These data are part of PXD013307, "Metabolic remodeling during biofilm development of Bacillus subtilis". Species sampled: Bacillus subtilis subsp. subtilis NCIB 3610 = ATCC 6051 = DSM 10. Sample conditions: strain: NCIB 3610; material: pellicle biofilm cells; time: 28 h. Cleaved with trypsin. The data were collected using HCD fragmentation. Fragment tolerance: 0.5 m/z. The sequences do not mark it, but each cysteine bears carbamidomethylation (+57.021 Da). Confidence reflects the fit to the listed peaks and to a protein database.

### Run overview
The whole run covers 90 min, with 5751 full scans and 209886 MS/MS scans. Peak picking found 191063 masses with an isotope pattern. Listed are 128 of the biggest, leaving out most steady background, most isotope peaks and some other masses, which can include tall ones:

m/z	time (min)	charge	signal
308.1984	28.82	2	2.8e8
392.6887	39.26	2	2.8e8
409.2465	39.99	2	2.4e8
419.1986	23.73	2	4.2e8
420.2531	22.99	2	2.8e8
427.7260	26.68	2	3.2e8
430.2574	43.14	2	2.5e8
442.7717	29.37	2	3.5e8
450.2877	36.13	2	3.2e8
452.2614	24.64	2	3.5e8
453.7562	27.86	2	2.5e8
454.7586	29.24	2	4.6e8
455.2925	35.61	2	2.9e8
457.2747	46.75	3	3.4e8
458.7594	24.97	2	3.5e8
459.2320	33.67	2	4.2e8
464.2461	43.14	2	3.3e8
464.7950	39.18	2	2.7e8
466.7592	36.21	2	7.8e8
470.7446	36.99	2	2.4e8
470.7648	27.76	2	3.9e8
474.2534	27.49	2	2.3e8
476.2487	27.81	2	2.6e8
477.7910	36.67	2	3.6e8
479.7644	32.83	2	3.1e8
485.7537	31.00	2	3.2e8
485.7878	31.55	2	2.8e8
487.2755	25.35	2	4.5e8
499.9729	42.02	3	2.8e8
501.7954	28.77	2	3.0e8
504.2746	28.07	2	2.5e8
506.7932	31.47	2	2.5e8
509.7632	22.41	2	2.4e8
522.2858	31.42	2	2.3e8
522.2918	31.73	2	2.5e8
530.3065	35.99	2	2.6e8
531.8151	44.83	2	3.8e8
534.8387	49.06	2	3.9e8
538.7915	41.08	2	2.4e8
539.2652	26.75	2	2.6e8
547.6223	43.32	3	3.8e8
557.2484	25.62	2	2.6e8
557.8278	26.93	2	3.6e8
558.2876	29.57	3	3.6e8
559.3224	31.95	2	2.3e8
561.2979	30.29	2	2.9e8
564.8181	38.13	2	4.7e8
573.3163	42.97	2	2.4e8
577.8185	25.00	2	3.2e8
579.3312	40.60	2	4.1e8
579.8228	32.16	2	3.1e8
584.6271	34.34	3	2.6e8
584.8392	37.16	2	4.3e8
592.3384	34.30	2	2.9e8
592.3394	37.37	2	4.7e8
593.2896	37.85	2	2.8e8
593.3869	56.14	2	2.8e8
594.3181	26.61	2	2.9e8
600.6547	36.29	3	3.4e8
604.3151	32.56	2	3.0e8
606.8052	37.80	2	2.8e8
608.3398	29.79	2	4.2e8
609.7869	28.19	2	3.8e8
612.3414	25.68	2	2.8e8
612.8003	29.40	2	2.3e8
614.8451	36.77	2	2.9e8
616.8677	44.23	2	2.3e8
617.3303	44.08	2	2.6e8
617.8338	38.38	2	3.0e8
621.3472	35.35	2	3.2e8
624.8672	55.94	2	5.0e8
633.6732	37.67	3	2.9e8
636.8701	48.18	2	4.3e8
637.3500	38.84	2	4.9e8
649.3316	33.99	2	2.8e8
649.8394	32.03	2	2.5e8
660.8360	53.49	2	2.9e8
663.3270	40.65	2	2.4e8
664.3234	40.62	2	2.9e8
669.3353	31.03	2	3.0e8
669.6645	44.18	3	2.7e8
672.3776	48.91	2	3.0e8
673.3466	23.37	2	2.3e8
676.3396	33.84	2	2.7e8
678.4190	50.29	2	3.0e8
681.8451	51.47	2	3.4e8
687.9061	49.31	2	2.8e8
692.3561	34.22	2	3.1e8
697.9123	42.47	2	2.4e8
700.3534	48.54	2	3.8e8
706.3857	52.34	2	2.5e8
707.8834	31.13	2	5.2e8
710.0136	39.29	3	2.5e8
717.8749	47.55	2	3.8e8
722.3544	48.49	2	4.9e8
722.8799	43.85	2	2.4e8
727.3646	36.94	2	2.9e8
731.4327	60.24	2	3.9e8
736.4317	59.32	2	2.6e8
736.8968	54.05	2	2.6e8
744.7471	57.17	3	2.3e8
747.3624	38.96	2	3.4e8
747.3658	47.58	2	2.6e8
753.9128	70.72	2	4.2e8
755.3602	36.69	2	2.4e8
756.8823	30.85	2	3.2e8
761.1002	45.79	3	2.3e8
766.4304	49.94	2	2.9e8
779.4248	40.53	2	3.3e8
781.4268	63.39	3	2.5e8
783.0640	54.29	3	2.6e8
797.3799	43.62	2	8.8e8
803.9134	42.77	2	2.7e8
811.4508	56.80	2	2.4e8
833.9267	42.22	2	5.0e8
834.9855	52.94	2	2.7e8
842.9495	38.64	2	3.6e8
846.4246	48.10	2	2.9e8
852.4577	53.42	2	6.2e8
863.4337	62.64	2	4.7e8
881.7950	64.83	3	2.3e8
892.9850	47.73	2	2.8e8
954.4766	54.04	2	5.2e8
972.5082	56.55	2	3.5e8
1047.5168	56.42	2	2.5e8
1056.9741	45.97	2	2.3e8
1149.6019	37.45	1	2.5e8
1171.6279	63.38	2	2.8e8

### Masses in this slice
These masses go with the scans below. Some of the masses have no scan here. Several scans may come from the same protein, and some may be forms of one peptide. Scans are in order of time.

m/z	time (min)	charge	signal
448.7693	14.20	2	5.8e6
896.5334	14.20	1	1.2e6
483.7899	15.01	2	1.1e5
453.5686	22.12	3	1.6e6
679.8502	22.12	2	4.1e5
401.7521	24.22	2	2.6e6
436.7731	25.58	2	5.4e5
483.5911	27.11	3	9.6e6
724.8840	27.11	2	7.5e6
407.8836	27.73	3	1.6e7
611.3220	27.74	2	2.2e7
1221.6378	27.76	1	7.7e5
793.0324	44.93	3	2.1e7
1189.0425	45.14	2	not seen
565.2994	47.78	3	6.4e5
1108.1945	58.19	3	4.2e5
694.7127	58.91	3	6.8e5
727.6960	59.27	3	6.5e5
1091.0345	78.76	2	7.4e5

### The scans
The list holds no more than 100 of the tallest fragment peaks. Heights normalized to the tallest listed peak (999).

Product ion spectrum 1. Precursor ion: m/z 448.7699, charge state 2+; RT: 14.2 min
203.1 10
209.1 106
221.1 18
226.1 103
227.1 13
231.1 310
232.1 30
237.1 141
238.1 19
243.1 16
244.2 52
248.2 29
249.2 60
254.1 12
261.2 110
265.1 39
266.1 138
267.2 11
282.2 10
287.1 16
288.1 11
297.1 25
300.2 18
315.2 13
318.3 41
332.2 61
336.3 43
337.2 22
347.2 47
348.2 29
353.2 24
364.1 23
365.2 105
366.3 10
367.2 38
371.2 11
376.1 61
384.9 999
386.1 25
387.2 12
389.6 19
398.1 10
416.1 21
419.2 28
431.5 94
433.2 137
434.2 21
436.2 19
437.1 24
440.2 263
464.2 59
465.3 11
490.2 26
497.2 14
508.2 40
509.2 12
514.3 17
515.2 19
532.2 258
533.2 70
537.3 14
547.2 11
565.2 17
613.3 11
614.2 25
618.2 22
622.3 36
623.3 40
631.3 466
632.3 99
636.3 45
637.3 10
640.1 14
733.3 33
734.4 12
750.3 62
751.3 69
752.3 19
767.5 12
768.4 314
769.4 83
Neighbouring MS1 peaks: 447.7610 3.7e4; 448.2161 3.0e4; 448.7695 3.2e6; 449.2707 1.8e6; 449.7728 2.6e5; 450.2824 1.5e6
Match: KHVVTANK (99%)
Labelled peaks:
  261.2 y2 +NK
  332.2 y3 +A
  433.2 y4 +T
  532.2 y5 +V
  631.3 y6 +V
  768.4 y7 +H
  384.9 y7++
  266.1 b2 +KH
  365.2 b3 +V
  464.2 b4 +V
  636.3 b6 +TA
  244.2 y2-NH3
  416.1 y4-NH3
  249.2 b2-NH3
  347.2 b3-H2O
  618.2 b6-H2O
  733.3 b7-NH3
  366.3 b3 M+1
  434.2 y4 M+1
  465.3 b4 M+1
  533.2 y5 M+1
  632.3 y6 M+1
  637.3 b6 M+1
  734.4 b7-NH3 M+1
  769.4 y7 M+1

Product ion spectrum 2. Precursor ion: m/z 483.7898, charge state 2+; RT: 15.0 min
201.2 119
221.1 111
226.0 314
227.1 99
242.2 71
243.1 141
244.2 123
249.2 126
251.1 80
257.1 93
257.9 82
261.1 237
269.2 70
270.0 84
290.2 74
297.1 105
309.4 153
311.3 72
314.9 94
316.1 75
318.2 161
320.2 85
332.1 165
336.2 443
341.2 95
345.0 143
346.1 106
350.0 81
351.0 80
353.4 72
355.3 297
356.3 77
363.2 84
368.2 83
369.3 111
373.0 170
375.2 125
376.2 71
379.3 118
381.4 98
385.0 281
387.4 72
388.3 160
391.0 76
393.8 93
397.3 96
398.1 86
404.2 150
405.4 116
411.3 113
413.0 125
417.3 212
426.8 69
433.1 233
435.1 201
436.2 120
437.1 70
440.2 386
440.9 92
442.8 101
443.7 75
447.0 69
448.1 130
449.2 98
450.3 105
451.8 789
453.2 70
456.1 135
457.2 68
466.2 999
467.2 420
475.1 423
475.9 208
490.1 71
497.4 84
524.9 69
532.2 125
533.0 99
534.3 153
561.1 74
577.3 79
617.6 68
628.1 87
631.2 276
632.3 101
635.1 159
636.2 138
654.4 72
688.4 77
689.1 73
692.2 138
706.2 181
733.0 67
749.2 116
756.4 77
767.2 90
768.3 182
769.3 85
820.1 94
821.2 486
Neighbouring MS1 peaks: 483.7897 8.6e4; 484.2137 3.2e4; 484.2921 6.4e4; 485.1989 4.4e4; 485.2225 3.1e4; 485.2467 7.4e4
Relative to scan 1, this peptide measures about 70.04 Da heavier. Recurring here: scan 1's y2, y3, y4, y5, y6 and y7. Moved by the same mass: that scan's b2 to 336.2, b3 to 435.1, b4 to 534.3.
Match: K[Butyryl]HVVTANK (90%)
Labelled peaks:
  261.1 y2 +NK
  332.1 y3 +A
  433.1 y4 +T
  532.2 y5 +V
  631.2 y6 +V
  316.1 y6++
  768.3 y7 +H
  336.2 b2 +K[Butyryl]H
  435.1 b3 +V
  534.3 b4 +V
  243.1 y2-H2O
  688.4 b6-H2O
  475.1 p-H2O++
  632.3 y6 M+1
  769.3 y7 M+1

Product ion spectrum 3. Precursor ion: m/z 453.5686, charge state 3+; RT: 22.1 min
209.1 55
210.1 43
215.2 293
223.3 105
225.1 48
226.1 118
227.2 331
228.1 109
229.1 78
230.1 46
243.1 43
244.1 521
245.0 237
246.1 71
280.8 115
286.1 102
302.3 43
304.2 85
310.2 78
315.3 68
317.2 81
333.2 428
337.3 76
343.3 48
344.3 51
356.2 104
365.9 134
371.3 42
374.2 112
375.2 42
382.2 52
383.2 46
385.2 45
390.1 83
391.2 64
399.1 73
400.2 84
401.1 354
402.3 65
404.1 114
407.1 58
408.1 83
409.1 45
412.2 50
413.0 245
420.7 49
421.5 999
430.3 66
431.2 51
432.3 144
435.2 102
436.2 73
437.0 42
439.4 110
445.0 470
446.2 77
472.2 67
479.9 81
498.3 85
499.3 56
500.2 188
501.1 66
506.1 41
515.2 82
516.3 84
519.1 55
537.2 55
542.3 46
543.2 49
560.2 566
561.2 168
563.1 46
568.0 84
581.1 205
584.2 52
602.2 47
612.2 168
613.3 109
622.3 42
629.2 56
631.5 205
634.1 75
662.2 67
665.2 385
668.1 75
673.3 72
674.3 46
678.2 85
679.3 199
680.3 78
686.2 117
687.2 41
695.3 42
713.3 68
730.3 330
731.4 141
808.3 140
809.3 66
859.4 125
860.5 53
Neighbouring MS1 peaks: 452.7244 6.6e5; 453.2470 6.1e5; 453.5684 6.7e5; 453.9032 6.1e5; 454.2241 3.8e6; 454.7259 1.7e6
Match: PTSDVEGLDAARK (99%)
Labelled peaks:
  374.2 y3 +ARK
  223.3 y4++ +A
  560.2 y5 +D
  673.3 y6 +L
  730.3 y7 +G
  365.9 y7++
  244.1 y7+++
  859.4 y8 +E
  479.9 y9++ +V
  537.2 y10++ +D
  631.5 y12++ +TS
  421.5 y12+++
  401.1 b4
  500.2 b5 +V
  629.2 b6 +E
  686.2 b7 +G
  400.2 b8++ +L
  356.2 y3-H2O
  286.1 b3 or y2-NH3
  402.3 b4 M+1
  501.1 b5 M+1
  561.2 y5 M+1
  687.2 b7 M+1
  731.4 y7 M+1
  860.5 y8 M+1

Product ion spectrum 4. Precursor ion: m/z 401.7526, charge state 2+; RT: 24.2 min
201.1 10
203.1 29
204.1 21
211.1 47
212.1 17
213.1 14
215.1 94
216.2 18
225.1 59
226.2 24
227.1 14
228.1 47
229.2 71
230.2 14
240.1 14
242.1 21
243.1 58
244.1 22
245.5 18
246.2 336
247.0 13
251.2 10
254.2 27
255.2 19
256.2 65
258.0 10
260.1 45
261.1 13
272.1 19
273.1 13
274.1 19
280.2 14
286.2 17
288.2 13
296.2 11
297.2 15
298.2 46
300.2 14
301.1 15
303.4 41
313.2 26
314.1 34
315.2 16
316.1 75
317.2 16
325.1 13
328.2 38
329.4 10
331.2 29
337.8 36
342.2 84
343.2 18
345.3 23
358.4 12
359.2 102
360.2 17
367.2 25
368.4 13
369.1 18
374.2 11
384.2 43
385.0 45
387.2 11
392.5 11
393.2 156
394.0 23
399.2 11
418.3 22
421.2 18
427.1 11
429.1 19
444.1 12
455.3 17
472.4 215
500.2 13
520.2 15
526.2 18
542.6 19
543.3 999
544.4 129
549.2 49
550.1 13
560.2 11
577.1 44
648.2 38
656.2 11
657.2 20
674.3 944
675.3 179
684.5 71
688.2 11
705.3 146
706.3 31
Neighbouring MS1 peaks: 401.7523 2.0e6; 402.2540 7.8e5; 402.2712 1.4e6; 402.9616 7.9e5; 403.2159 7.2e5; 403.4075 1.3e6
Match: KMAILAR (90%)
Labelled peaks:
  246.2 y2 +AR
  359.2 y3 +L
  472.4 y4 +I
  543.3 y5 +A
  674.3 y6 +M
  260.1 b2 +KM
  331.2 b3 +A
  228.1 y2-H2O
  229.2 y2-NH3
  342.2 y3-NH3
  242.1 b2-H2O
  243.1 b2-NH3
  313.2 b3-H2O
  314.1 b3-NH3
  360.2 y3 M+1
  544.4 y5 M+1
  675.3 y6 M+1

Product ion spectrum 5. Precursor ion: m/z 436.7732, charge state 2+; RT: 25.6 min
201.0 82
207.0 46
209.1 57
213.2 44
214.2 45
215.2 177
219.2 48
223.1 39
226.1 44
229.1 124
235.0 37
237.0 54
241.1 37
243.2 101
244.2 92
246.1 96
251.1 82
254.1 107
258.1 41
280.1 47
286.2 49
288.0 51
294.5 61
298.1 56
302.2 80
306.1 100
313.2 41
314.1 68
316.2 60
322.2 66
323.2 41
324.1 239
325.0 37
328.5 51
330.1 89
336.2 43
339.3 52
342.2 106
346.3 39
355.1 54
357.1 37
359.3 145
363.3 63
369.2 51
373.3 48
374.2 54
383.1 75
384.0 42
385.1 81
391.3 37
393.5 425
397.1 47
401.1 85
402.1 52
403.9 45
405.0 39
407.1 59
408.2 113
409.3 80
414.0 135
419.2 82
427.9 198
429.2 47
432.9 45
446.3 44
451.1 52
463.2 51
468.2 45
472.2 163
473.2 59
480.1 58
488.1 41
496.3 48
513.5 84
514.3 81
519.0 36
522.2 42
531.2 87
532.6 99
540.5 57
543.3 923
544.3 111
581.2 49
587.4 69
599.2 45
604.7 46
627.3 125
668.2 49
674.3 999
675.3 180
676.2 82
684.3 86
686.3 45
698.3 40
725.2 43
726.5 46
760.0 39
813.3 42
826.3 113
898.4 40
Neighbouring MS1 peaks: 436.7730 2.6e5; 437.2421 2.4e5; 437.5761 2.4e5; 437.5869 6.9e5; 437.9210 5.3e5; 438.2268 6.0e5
Compared with scan 4, the neutral mass is about 70.04 Da heavier. The peaks in common include scan 4's y2, y3, y4, y5 and y6. Shifted by that mass: scan 4's b2 to 330.1, b3 to 401.1.
Match: K[Butyryl]MAILAR (90%)
Labelled peaks:
  246.1 y2 +AR
  359.3 y3 +L
  472.2 y4 +I
  543.3 y5 +A
  674.3 y6 +M
  330.1 b2 +K[Butyryl]M
  401.1 b3 +A
  514.3 b4 +I
  627.3 b5 +L
  698.3 b6 +A
  229.1 y2-NH3
  342.2 y3-NH3
  313.2 b2-NH3
  383.1 b3-H2O
  496.3 b4-H2O
  302.2 a2
  427.9 p-H2O++
  473.2 y4 M+1
  544.3 y5 M+1
  675.3 y6 M+1

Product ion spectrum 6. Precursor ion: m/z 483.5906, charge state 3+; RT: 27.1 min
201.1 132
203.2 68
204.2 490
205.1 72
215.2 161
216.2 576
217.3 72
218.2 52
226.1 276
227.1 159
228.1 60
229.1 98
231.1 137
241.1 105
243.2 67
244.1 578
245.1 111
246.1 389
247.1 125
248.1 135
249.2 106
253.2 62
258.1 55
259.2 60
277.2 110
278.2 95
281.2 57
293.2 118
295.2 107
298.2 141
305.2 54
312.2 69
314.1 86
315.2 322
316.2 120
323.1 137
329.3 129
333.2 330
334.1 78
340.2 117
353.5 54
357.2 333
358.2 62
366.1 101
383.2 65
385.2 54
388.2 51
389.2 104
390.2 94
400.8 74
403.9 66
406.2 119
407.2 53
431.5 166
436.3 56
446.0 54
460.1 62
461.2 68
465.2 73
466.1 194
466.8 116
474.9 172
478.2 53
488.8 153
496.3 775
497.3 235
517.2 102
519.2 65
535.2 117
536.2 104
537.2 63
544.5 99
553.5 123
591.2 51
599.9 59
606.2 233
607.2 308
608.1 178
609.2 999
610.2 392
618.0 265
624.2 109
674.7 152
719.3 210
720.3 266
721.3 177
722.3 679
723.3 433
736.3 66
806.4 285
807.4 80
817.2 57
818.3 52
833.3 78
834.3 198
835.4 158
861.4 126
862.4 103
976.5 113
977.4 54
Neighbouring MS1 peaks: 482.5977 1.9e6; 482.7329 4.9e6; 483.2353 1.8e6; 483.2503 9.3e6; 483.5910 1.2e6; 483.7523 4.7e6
Match: TLEEGLSSDRITK (99%)
Labelled peaks:
  248.1 y2 +TK
  517.2 y4 +RI
  719.3 y6 +SD
  806.4 y7 +S
  403.9 y7++
  976.5 y9 +GL
  488.8 y9++
  553.5 y10++ +E
  618.0 y11++ +E
  674.7 y12++ +L
  215.2 b2 +TL
  466.8 b9++
  231.1 y2-NH3
  807.4 y7 M+1
  977.4 y9 M+1

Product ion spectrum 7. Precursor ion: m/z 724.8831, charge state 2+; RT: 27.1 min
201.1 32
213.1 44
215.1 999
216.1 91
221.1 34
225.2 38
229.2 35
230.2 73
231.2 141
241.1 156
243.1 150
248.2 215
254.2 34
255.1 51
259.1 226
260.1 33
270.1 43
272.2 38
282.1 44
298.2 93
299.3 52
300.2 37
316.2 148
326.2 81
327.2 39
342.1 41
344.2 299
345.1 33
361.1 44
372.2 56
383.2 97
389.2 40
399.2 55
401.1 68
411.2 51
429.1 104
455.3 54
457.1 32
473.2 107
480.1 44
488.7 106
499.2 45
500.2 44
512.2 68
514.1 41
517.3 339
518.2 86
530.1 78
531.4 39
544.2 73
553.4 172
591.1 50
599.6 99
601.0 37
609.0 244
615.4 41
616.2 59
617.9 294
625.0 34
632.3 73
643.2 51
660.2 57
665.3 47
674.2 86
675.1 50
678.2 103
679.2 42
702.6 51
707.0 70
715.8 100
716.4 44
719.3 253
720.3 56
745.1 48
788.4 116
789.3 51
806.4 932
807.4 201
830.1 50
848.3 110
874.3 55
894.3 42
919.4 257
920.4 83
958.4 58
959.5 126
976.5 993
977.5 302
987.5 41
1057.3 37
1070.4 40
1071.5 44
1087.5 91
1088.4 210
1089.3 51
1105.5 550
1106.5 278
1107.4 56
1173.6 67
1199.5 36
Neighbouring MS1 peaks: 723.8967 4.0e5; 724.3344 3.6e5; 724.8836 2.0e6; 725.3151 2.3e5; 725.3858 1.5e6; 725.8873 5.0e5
Same neutral mass as scan 6, at another charge and at about the same time. Shared peaks include that scan's y4, y6, y7, y9, y9++, y10++, y11++ and y12++.
Match: TLEEGLSSDRITK (99%)
Labelled peaks:
  248.2 y2 +TK
  361.1 y3 +I
  517.3 y4 +R
  632.3 y5 +D
  719.3 y6 +S
  806.4 y7 +S
  919.4 y8 +L
  976.5 y9 +G
  488.7 y9++
  1105.5 y10 +E
  553.4 y10++
  617.9 y11++ +E
  674.2 y12++ +L
  215.1 b2 +TL
  344.2 b3 +E
  473.2 b4 +E
  530.1 b5 +G
  643.2 b6 +L
  1088.4 b10
  230.2 y2-H2O
  231.2 y2-NH3
  788.4 y7-H2O
  958.4 y9-H2O
  959.5 y9-NH3
  1087.5 y10-H2O
  326.2 b3-H2O
  512.2 b5-H2O
  1070.4 b10-H2O
  1071.5 b10-NH3
  316.2 a3
  715.8 p-H2O++
  518.2 y4 M+1
  720.3 y6 M+1
  789.3 y7-H2O M+1
  807.4 y7 M+1
  920.4 y8 M+1
  977.5 y9 M+1
  1089.3 b10 M+1
  1106.5 y10 M+1

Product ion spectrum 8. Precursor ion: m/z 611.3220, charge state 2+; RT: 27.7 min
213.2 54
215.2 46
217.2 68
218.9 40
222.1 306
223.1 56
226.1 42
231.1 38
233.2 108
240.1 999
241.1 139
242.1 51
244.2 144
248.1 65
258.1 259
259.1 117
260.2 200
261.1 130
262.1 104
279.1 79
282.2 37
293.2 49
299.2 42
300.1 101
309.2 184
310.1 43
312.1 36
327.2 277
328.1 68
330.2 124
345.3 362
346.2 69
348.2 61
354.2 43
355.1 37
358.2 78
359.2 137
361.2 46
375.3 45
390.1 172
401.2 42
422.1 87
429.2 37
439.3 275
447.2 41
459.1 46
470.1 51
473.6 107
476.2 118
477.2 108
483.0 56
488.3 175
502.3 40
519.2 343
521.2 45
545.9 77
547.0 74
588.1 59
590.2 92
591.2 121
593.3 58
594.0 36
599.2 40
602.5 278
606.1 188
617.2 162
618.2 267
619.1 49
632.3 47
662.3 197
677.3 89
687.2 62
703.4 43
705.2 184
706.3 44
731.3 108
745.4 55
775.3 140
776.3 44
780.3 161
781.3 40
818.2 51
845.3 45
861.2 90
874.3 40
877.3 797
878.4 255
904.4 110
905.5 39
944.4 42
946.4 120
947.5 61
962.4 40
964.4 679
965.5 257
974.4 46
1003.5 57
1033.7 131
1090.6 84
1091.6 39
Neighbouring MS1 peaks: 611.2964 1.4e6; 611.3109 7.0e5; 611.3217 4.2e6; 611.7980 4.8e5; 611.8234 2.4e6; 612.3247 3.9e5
Match: EKSPYEEVLK (99%)
Labelled peaks:
  260.2 y2 +LK
  359.2 y3 +V
  488.3 y4 +E
  617.2 y5 +E
  309.2 y5++
  780.3 y6 +Y
  877.3 y7 +P
  439.3 y7++
  964.4 y8 +S
  258.1 b2 +EK
  345.3 b3 +S
  962.4 b8
  946.4 y8-H2O
  240.1 b2-H2O
  327.2 b3-H2O
  845.3 b7-H2O
  944.4 b8-H2O
  602.5 p-H2O++
  781.3 y6 M+1
  878.4 y7 M+1
  965.5 y8 M+1

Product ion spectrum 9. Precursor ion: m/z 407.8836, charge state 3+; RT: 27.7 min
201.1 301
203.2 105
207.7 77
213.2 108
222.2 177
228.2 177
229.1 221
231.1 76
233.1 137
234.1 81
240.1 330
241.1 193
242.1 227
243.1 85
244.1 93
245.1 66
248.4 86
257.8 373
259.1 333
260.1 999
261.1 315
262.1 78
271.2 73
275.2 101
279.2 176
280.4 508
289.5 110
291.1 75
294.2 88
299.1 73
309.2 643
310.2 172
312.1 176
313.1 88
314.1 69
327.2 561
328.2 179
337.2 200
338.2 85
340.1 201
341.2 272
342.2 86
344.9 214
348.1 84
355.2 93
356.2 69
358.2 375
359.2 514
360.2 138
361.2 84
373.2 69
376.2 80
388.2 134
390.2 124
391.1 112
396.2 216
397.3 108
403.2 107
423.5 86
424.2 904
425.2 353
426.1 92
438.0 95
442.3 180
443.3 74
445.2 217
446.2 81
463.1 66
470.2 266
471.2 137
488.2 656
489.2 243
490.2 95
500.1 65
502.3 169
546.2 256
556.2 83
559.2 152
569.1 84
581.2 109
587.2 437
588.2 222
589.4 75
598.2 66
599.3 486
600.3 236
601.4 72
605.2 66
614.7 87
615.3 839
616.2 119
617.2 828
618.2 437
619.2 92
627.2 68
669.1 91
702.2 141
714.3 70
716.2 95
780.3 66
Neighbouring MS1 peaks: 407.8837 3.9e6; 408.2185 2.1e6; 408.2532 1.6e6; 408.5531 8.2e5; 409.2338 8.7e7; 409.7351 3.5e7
Same neutral mass as scan 8, in a different charge state and at about the same time. Shared peaks include scan 8's y2, y3, y4, y5, y5++ and y6.
Match: EKSPYEEVLK (99%)
Labelled peaks:
  260.1 y2 +LK
  359.2 y3 +V
  488.2 y4 +E
  617.2 y5 +E
  309.2 y5++
  780.3 y6 +Y
  605.2 b5
  242.1 y2-H2O
  341.2 y3-H2O
  470.2 y4-H2O
  360.2 y3 M+1
  489.2 y4 M+1
  618.2 y5 M+1

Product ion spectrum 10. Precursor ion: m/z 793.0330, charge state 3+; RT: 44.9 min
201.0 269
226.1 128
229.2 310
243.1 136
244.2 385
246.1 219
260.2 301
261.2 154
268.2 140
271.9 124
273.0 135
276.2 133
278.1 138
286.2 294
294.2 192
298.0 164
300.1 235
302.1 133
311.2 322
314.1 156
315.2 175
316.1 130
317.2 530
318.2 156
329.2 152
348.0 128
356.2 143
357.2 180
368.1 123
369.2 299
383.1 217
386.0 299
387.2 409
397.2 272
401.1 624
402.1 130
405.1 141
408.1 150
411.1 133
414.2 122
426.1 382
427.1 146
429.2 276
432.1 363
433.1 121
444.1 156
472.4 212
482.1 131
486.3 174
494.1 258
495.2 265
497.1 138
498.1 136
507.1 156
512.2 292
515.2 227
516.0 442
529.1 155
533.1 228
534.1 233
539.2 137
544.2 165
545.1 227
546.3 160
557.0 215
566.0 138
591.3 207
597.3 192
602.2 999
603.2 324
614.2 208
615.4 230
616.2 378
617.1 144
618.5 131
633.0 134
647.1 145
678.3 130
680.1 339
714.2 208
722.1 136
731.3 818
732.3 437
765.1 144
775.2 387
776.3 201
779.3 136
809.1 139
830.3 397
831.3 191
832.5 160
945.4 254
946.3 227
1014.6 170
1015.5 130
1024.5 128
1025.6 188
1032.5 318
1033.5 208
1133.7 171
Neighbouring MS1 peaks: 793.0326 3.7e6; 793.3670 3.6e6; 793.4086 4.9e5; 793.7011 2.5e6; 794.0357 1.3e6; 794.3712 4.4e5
Match: EAQDLGFAEADPTSDVEGLDAAR (99%)
Labelled peaks:
  246.1 y2 +AR
  317.2 y3 +A
  432.1 y4 +D
  602.2 y6 +GL
  731.3 y7 +E
  830.3 y8 +V
  945.4 y9 +D
  616.2 y12++ +PTS
  201.0 b2 +EA
  444.1 b4 +QD
  614.2 b6 +LG
  300.1 y3-NH3
  426.1 b4-H2O
  539.2 b5-H2O
  1032.5 y10 or b10
  427.1 b4-H2O M+1
  433.1 y4 M+1
  603.2 y6 M+1
  732.3 y7 M+1
  831.3 y8 M+1

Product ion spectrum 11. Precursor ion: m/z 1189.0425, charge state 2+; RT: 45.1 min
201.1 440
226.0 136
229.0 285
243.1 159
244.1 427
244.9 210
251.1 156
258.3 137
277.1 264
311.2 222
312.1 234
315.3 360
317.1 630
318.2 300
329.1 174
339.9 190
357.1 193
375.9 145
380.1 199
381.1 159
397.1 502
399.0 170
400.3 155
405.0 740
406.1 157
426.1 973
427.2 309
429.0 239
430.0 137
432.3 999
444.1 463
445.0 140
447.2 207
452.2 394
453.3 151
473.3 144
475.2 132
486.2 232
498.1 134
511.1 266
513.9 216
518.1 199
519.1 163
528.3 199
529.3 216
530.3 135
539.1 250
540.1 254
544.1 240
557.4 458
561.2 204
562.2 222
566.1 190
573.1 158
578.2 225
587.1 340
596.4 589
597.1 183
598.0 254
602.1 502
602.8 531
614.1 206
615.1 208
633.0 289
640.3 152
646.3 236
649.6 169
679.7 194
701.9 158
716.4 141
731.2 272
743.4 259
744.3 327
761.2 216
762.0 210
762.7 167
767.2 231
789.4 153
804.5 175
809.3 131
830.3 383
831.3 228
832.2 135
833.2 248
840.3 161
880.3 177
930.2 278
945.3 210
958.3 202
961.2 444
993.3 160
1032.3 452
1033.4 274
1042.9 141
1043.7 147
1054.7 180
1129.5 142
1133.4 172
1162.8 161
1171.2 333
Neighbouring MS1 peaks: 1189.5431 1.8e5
The same neutral mass as scan 10, in a different charge state and at about the same time. Recurring here: that scan's b4, b6, y3, y4, y6, y7, y8 and y9.
Match: EAQDLGFAEADPTSDVEGLDAAR (99%)
Labelled peaks:
  317.1 y3 +AAR
  432.3 y4 +D
  602.1 y6 +GL
  731.2 y7 +E
  830.3 y8 +V
  945.3 y9 +D
  1133.4 y11 +TS
  201.1 b2 +EA
  329.1 b3 +Q
  444.1 b4 +D
  557.4 b5 +L
  614.1 b6 +G
  761.2 b7 +F
  961.2 b9 +AE
  229.0 y2-NH3
  312.1 b3-NH3
  426.1 b4-H2O
  539.1 b5-H2O
  540.1 b5-NH3
  597.1 b6-NH3
  1129.5 b11-H2O
  529.3 a5
  1032.3 y10 or b10
  427.2 b4-H2O M+1
  445.0 b4 M+1
  831.3 y8 M+1

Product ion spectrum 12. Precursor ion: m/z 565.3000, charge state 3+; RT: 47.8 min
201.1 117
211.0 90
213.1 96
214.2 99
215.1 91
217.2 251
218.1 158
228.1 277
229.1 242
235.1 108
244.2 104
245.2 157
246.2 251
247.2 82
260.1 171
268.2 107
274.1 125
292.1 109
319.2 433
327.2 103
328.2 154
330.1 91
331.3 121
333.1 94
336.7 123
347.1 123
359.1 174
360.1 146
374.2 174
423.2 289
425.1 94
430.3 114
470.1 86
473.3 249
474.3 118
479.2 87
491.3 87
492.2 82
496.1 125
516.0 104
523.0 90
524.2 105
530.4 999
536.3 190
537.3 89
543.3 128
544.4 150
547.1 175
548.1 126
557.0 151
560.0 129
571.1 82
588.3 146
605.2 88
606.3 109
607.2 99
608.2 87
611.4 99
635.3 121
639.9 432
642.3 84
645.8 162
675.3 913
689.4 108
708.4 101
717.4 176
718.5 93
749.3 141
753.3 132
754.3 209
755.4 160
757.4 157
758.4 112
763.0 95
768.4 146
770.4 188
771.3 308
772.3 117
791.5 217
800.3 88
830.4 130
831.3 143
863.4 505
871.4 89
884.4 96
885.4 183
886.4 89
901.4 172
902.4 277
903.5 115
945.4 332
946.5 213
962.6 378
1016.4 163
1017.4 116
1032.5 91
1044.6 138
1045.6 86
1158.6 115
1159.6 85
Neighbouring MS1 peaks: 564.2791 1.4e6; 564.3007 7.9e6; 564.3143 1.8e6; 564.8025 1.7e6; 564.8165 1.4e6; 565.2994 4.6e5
Match: LGFSMNVDLEDVKVK (90%)
Labelled peaks:
  246.2 y2 +VK
  374.2 y3 +K
  588.3 y5 +DV
  717.4 y6 +E
  830.4 y7 +L
  945.4 y8 +D
  1044.6 y9 +V
  523.0 y9++
  1158.6 y10 +N
  536.3 b5
  749.3 b7 +NV
  611.4 b11++
  473.3 y4 or y8++
  537.3 b5 M+1
  718.5 y6 M+1
  946.5 y8 M+1
  1045.6 y9 M+1
  1159.6 y10 M+1

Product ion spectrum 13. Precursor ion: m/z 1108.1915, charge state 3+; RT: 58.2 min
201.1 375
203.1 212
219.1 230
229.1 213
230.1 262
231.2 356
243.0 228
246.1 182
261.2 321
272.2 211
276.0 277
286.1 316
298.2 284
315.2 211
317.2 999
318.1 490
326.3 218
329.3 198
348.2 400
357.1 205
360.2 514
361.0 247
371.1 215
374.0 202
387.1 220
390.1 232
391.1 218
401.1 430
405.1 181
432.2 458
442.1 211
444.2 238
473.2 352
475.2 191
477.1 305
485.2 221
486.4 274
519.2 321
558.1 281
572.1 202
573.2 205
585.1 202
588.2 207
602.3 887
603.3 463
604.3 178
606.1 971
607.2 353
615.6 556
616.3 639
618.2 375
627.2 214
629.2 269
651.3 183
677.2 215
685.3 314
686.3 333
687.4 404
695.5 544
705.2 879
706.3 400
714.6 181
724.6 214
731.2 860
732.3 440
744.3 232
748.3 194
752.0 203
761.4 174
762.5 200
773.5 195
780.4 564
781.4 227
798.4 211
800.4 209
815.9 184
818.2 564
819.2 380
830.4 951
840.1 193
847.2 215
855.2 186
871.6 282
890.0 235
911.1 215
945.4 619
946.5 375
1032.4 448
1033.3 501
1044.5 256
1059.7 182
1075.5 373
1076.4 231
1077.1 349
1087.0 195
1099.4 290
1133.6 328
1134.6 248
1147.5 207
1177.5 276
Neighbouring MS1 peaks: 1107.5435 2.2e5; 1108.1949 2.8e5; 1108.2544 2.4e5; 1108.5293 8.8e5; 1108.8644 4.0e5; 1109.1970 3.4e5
Relative to scan 10, the neutral mass is about 945.48 Da heavier. Shared peaks include scan 10's y2, y3, y4, y6, y7, y8 and y9.
Match: SPYEEVLKEAQDLGFAEADPTSDVEGLDAAR (99%)
Labelled peaks:
  246.1 y2 +AR
  317.2 y3 +A
  432.2 y4 +D
  602.3 y6 +GL
  731.2 y7 +E
  830.4 y8 +V
  945.4 y9 +D
  1032.4 y10 +S
  1133.6 y11 +T
  773.5 y15++
  911.1 y18++ +GFA
  348.2 b3 +SPY
  477.1 b4 +E
  606.1 b5 +E
  705.2 b6 +V
  818.2 b7 +L
  1075.5 b9 +KE
  695.5 b12++ +AQD
  752.0 b13++ +L
  780.4 b14++ +G
  588.2 b5-H2O
  603.3 y6 M+1
  607.2 b5 M+1
  706.3 b6 M+1
  732.3 y7 M+1
  819.2 b7 M+1
  1076.4 b9 M+1
  1134.6 y11 M+1

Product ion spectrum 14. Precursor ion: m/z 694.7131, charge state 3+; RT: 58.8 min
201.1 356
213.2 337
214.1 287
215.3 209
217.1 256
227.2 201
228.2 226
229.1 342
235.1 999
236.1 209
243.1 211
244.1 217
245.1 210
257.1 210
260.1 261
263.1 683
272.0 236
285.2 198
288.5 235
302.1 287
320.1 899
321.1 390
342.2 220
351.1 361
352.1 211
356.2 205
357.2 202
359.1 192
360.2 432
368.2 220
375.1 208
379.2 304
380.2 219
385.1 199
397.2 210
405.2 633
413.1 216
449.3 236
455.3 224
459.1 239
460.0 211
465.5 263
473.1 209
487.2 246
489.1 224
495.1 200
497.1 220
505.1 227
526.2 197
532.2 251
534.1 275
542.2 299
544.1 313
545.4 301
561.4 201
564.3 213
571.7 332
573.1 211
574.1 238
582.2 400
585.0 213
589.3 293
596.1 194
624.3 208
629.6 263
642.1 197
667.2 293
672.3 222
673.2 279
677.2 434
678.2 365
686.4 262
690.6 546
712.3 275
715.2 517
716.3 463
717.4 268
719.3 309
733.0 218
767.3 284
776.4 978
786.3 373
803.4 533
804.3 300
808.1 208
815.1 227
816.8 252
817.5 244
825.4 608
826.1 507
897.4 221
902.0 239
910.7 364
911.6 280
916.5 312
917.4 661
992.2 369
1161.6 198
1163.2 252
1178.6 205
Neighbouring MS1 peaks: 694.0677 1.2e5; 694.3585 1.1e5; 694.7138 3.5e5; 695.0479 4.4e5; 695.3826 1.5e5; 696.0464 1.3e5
Match: MMGIVNGTTNFILTK[Butyryl]MIK (50%)
Labelled peaks:
  260.1 y2 +IK
  803.4 y6
  916.5 y7 +I
  719.3 y12++
  825.4 y14++ +VN
  910.7 y16++ +GI
  263.1 b2 +MM
  320.1 b3 +G
  532.2 b5 +IV
  302.1 b3-H2O
  235.1 a2
  589.3 y4 or y9++
  690.6 y11++ or y5

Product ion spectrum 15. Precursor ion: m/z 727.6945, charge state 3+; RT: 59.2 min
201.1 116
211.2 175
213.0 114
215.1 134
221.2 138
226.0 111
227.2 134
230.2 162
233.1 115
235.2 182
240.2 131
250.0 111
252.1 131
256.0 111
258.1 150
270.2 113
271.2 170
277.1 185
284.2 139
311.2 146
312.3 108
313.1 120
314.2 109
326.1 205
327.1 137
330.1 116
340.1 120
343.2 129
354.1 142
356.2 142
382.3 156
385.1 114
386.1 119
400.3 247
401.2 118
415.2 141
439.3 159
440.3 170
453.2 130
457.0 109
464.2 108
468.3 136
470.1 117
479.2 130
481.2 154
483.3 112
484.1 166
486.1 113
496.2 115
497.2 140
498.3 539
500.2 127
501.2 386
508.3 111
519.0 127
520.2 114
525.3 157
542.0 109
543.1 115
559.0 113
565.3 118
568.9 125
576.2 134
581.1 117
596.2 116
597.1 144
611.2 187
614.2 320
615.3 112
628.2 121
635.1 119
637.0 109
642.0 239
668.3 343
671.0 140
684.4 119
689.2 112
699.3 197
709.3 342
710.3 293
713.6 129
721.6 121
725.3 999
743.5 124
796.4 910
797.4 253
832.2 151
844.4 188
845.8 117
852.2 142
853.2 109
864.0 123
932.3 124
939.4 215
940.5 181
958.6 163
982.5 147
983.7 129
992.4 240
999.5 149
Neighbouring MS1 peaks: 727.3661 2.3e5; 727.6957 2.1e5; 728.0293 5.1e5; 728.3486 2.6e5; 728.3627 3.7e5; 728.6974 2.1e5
Match: ENGCDIYFEASVAGGIPILR (99%)
Labelled peaks:
  498.3 y4
  611.2 y5 +I
  668.3 y6 +G
  725.3 y7 +G
  796.4 y8 +A
  982.5 y10 +SV
  689.2 b6
  852.2 b7 +Y
  481.2 y4-NH3
  559.0 b5-NH3
  797.4 y8 M+1

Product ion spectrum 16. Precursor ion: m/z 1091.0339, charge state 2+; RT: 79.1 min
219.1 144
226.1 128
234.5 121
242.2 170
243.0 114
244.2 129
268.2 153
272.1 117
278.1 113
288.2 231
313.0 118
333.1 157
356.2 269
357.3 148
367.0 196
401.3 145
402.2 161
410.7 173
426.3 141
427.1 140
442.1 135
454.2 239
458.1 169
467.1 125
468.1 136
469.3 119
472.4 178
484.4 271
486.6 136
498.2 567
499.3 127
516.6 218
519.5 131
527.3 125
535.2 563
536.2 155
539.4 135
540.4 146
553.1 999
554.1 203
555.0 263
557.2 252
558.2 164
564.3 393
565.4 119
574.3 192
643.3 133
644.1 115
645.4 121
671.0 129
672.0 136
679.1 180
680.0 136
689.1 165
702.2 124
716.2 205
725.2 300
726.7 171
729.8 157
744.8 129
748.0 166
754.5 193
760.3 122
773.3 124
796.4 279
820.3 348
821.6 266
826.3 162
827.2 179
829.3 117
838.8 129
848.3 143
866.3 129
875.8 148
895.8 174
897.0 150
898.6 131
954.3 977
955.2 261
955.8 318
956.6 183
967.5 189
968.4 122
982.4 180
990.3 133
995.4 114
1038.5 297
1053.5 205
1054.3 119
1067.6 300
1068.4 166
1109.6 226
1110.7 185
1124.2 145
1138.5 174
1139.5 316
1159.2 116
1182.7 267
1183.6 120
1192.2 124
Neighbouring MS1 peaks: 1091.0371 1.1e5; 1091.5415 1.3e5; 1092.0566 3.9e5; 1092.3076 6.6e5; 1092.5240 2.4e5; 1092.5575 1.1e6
The same neutral mass as scan 15, in a different charge state, but 20 min later. The peaks in common include that scan's b6, y4, y7 and y8.
Match: ENGCDIYFEASVAGGIPILR (90%)
Labelled peaks:
  288.2 y2 +LR
  401.3 y3 +I
  498.2 y4 +P
  725.2 y7 +GGI
  796.4 y8 +A
  1053.5 y11 +ASV
  1182.7 y12 +E
  244.2 b2 +EN
  689.1 b6
  226.1 b2-H2O
  672.0 b6-NH3
  982.4 y10 or b8-NH3
  499.3 y4 M+1
  1054.3 y11 M+1
  1183.6 y12 M+1

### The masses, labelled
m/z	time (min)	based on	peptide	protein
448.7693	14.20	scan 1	KHVVTANK	hom
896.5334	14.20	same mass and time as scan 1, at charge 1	KHVVTANK	hom
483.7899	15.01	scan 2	K[Butyryl]HVVTANK	hom
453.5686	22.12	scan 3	PTSDVEGLDAARK	hom
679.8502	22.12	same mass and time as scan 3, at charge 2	PTSDVEGLDAARK	hom
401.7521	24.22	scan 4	KMAILAR	hom
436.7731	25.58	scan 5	K[Butyryl]MAILAR	hom
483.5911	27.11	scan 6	TLEEGLSSDRITK	hom
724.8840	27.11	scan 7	TLEEGLSSDRITK	hom
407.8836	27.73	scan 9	EKSPYEEVLK	hom
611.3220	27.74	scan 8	EKSPYEEVLK	hom
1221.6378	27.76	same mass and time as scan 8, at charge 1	EKSPYEEVLK	hom
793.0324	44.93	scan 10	EAQDLGFAEADPTSDVEGLDAAR	hom
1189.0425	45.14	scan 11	EAQDLGFAEADPTSDVEGLDAAR	hom
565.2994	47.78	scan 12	LGFSMNVDLEDVKVK	hom
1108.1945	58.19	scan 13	SPYEEVLKEAQDLGFAEADPTSDVEGLDAAR	hom
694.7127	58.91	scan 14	MMGIVNGTTNFILTK[Butyryl]MIK (only a guess)	hom, if the peptide is right
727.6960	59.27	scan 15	ENGCDIYFEASVAGGIPILR	hom
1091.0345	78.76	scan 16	ENGCDIYFEASVAGGIPILR	hom

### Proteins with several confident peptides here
- Scans 1, 2, 3, 4, 5, 6, 7, 8, 9, 10, 11, 12, 13, 15 and 16: 9 peptides of Homoserine dehydrogenase (hom, P19582). These scans cover residues 98-105, 121-153 and 172-226 of its 433 residues. Scan 14 may belong here too.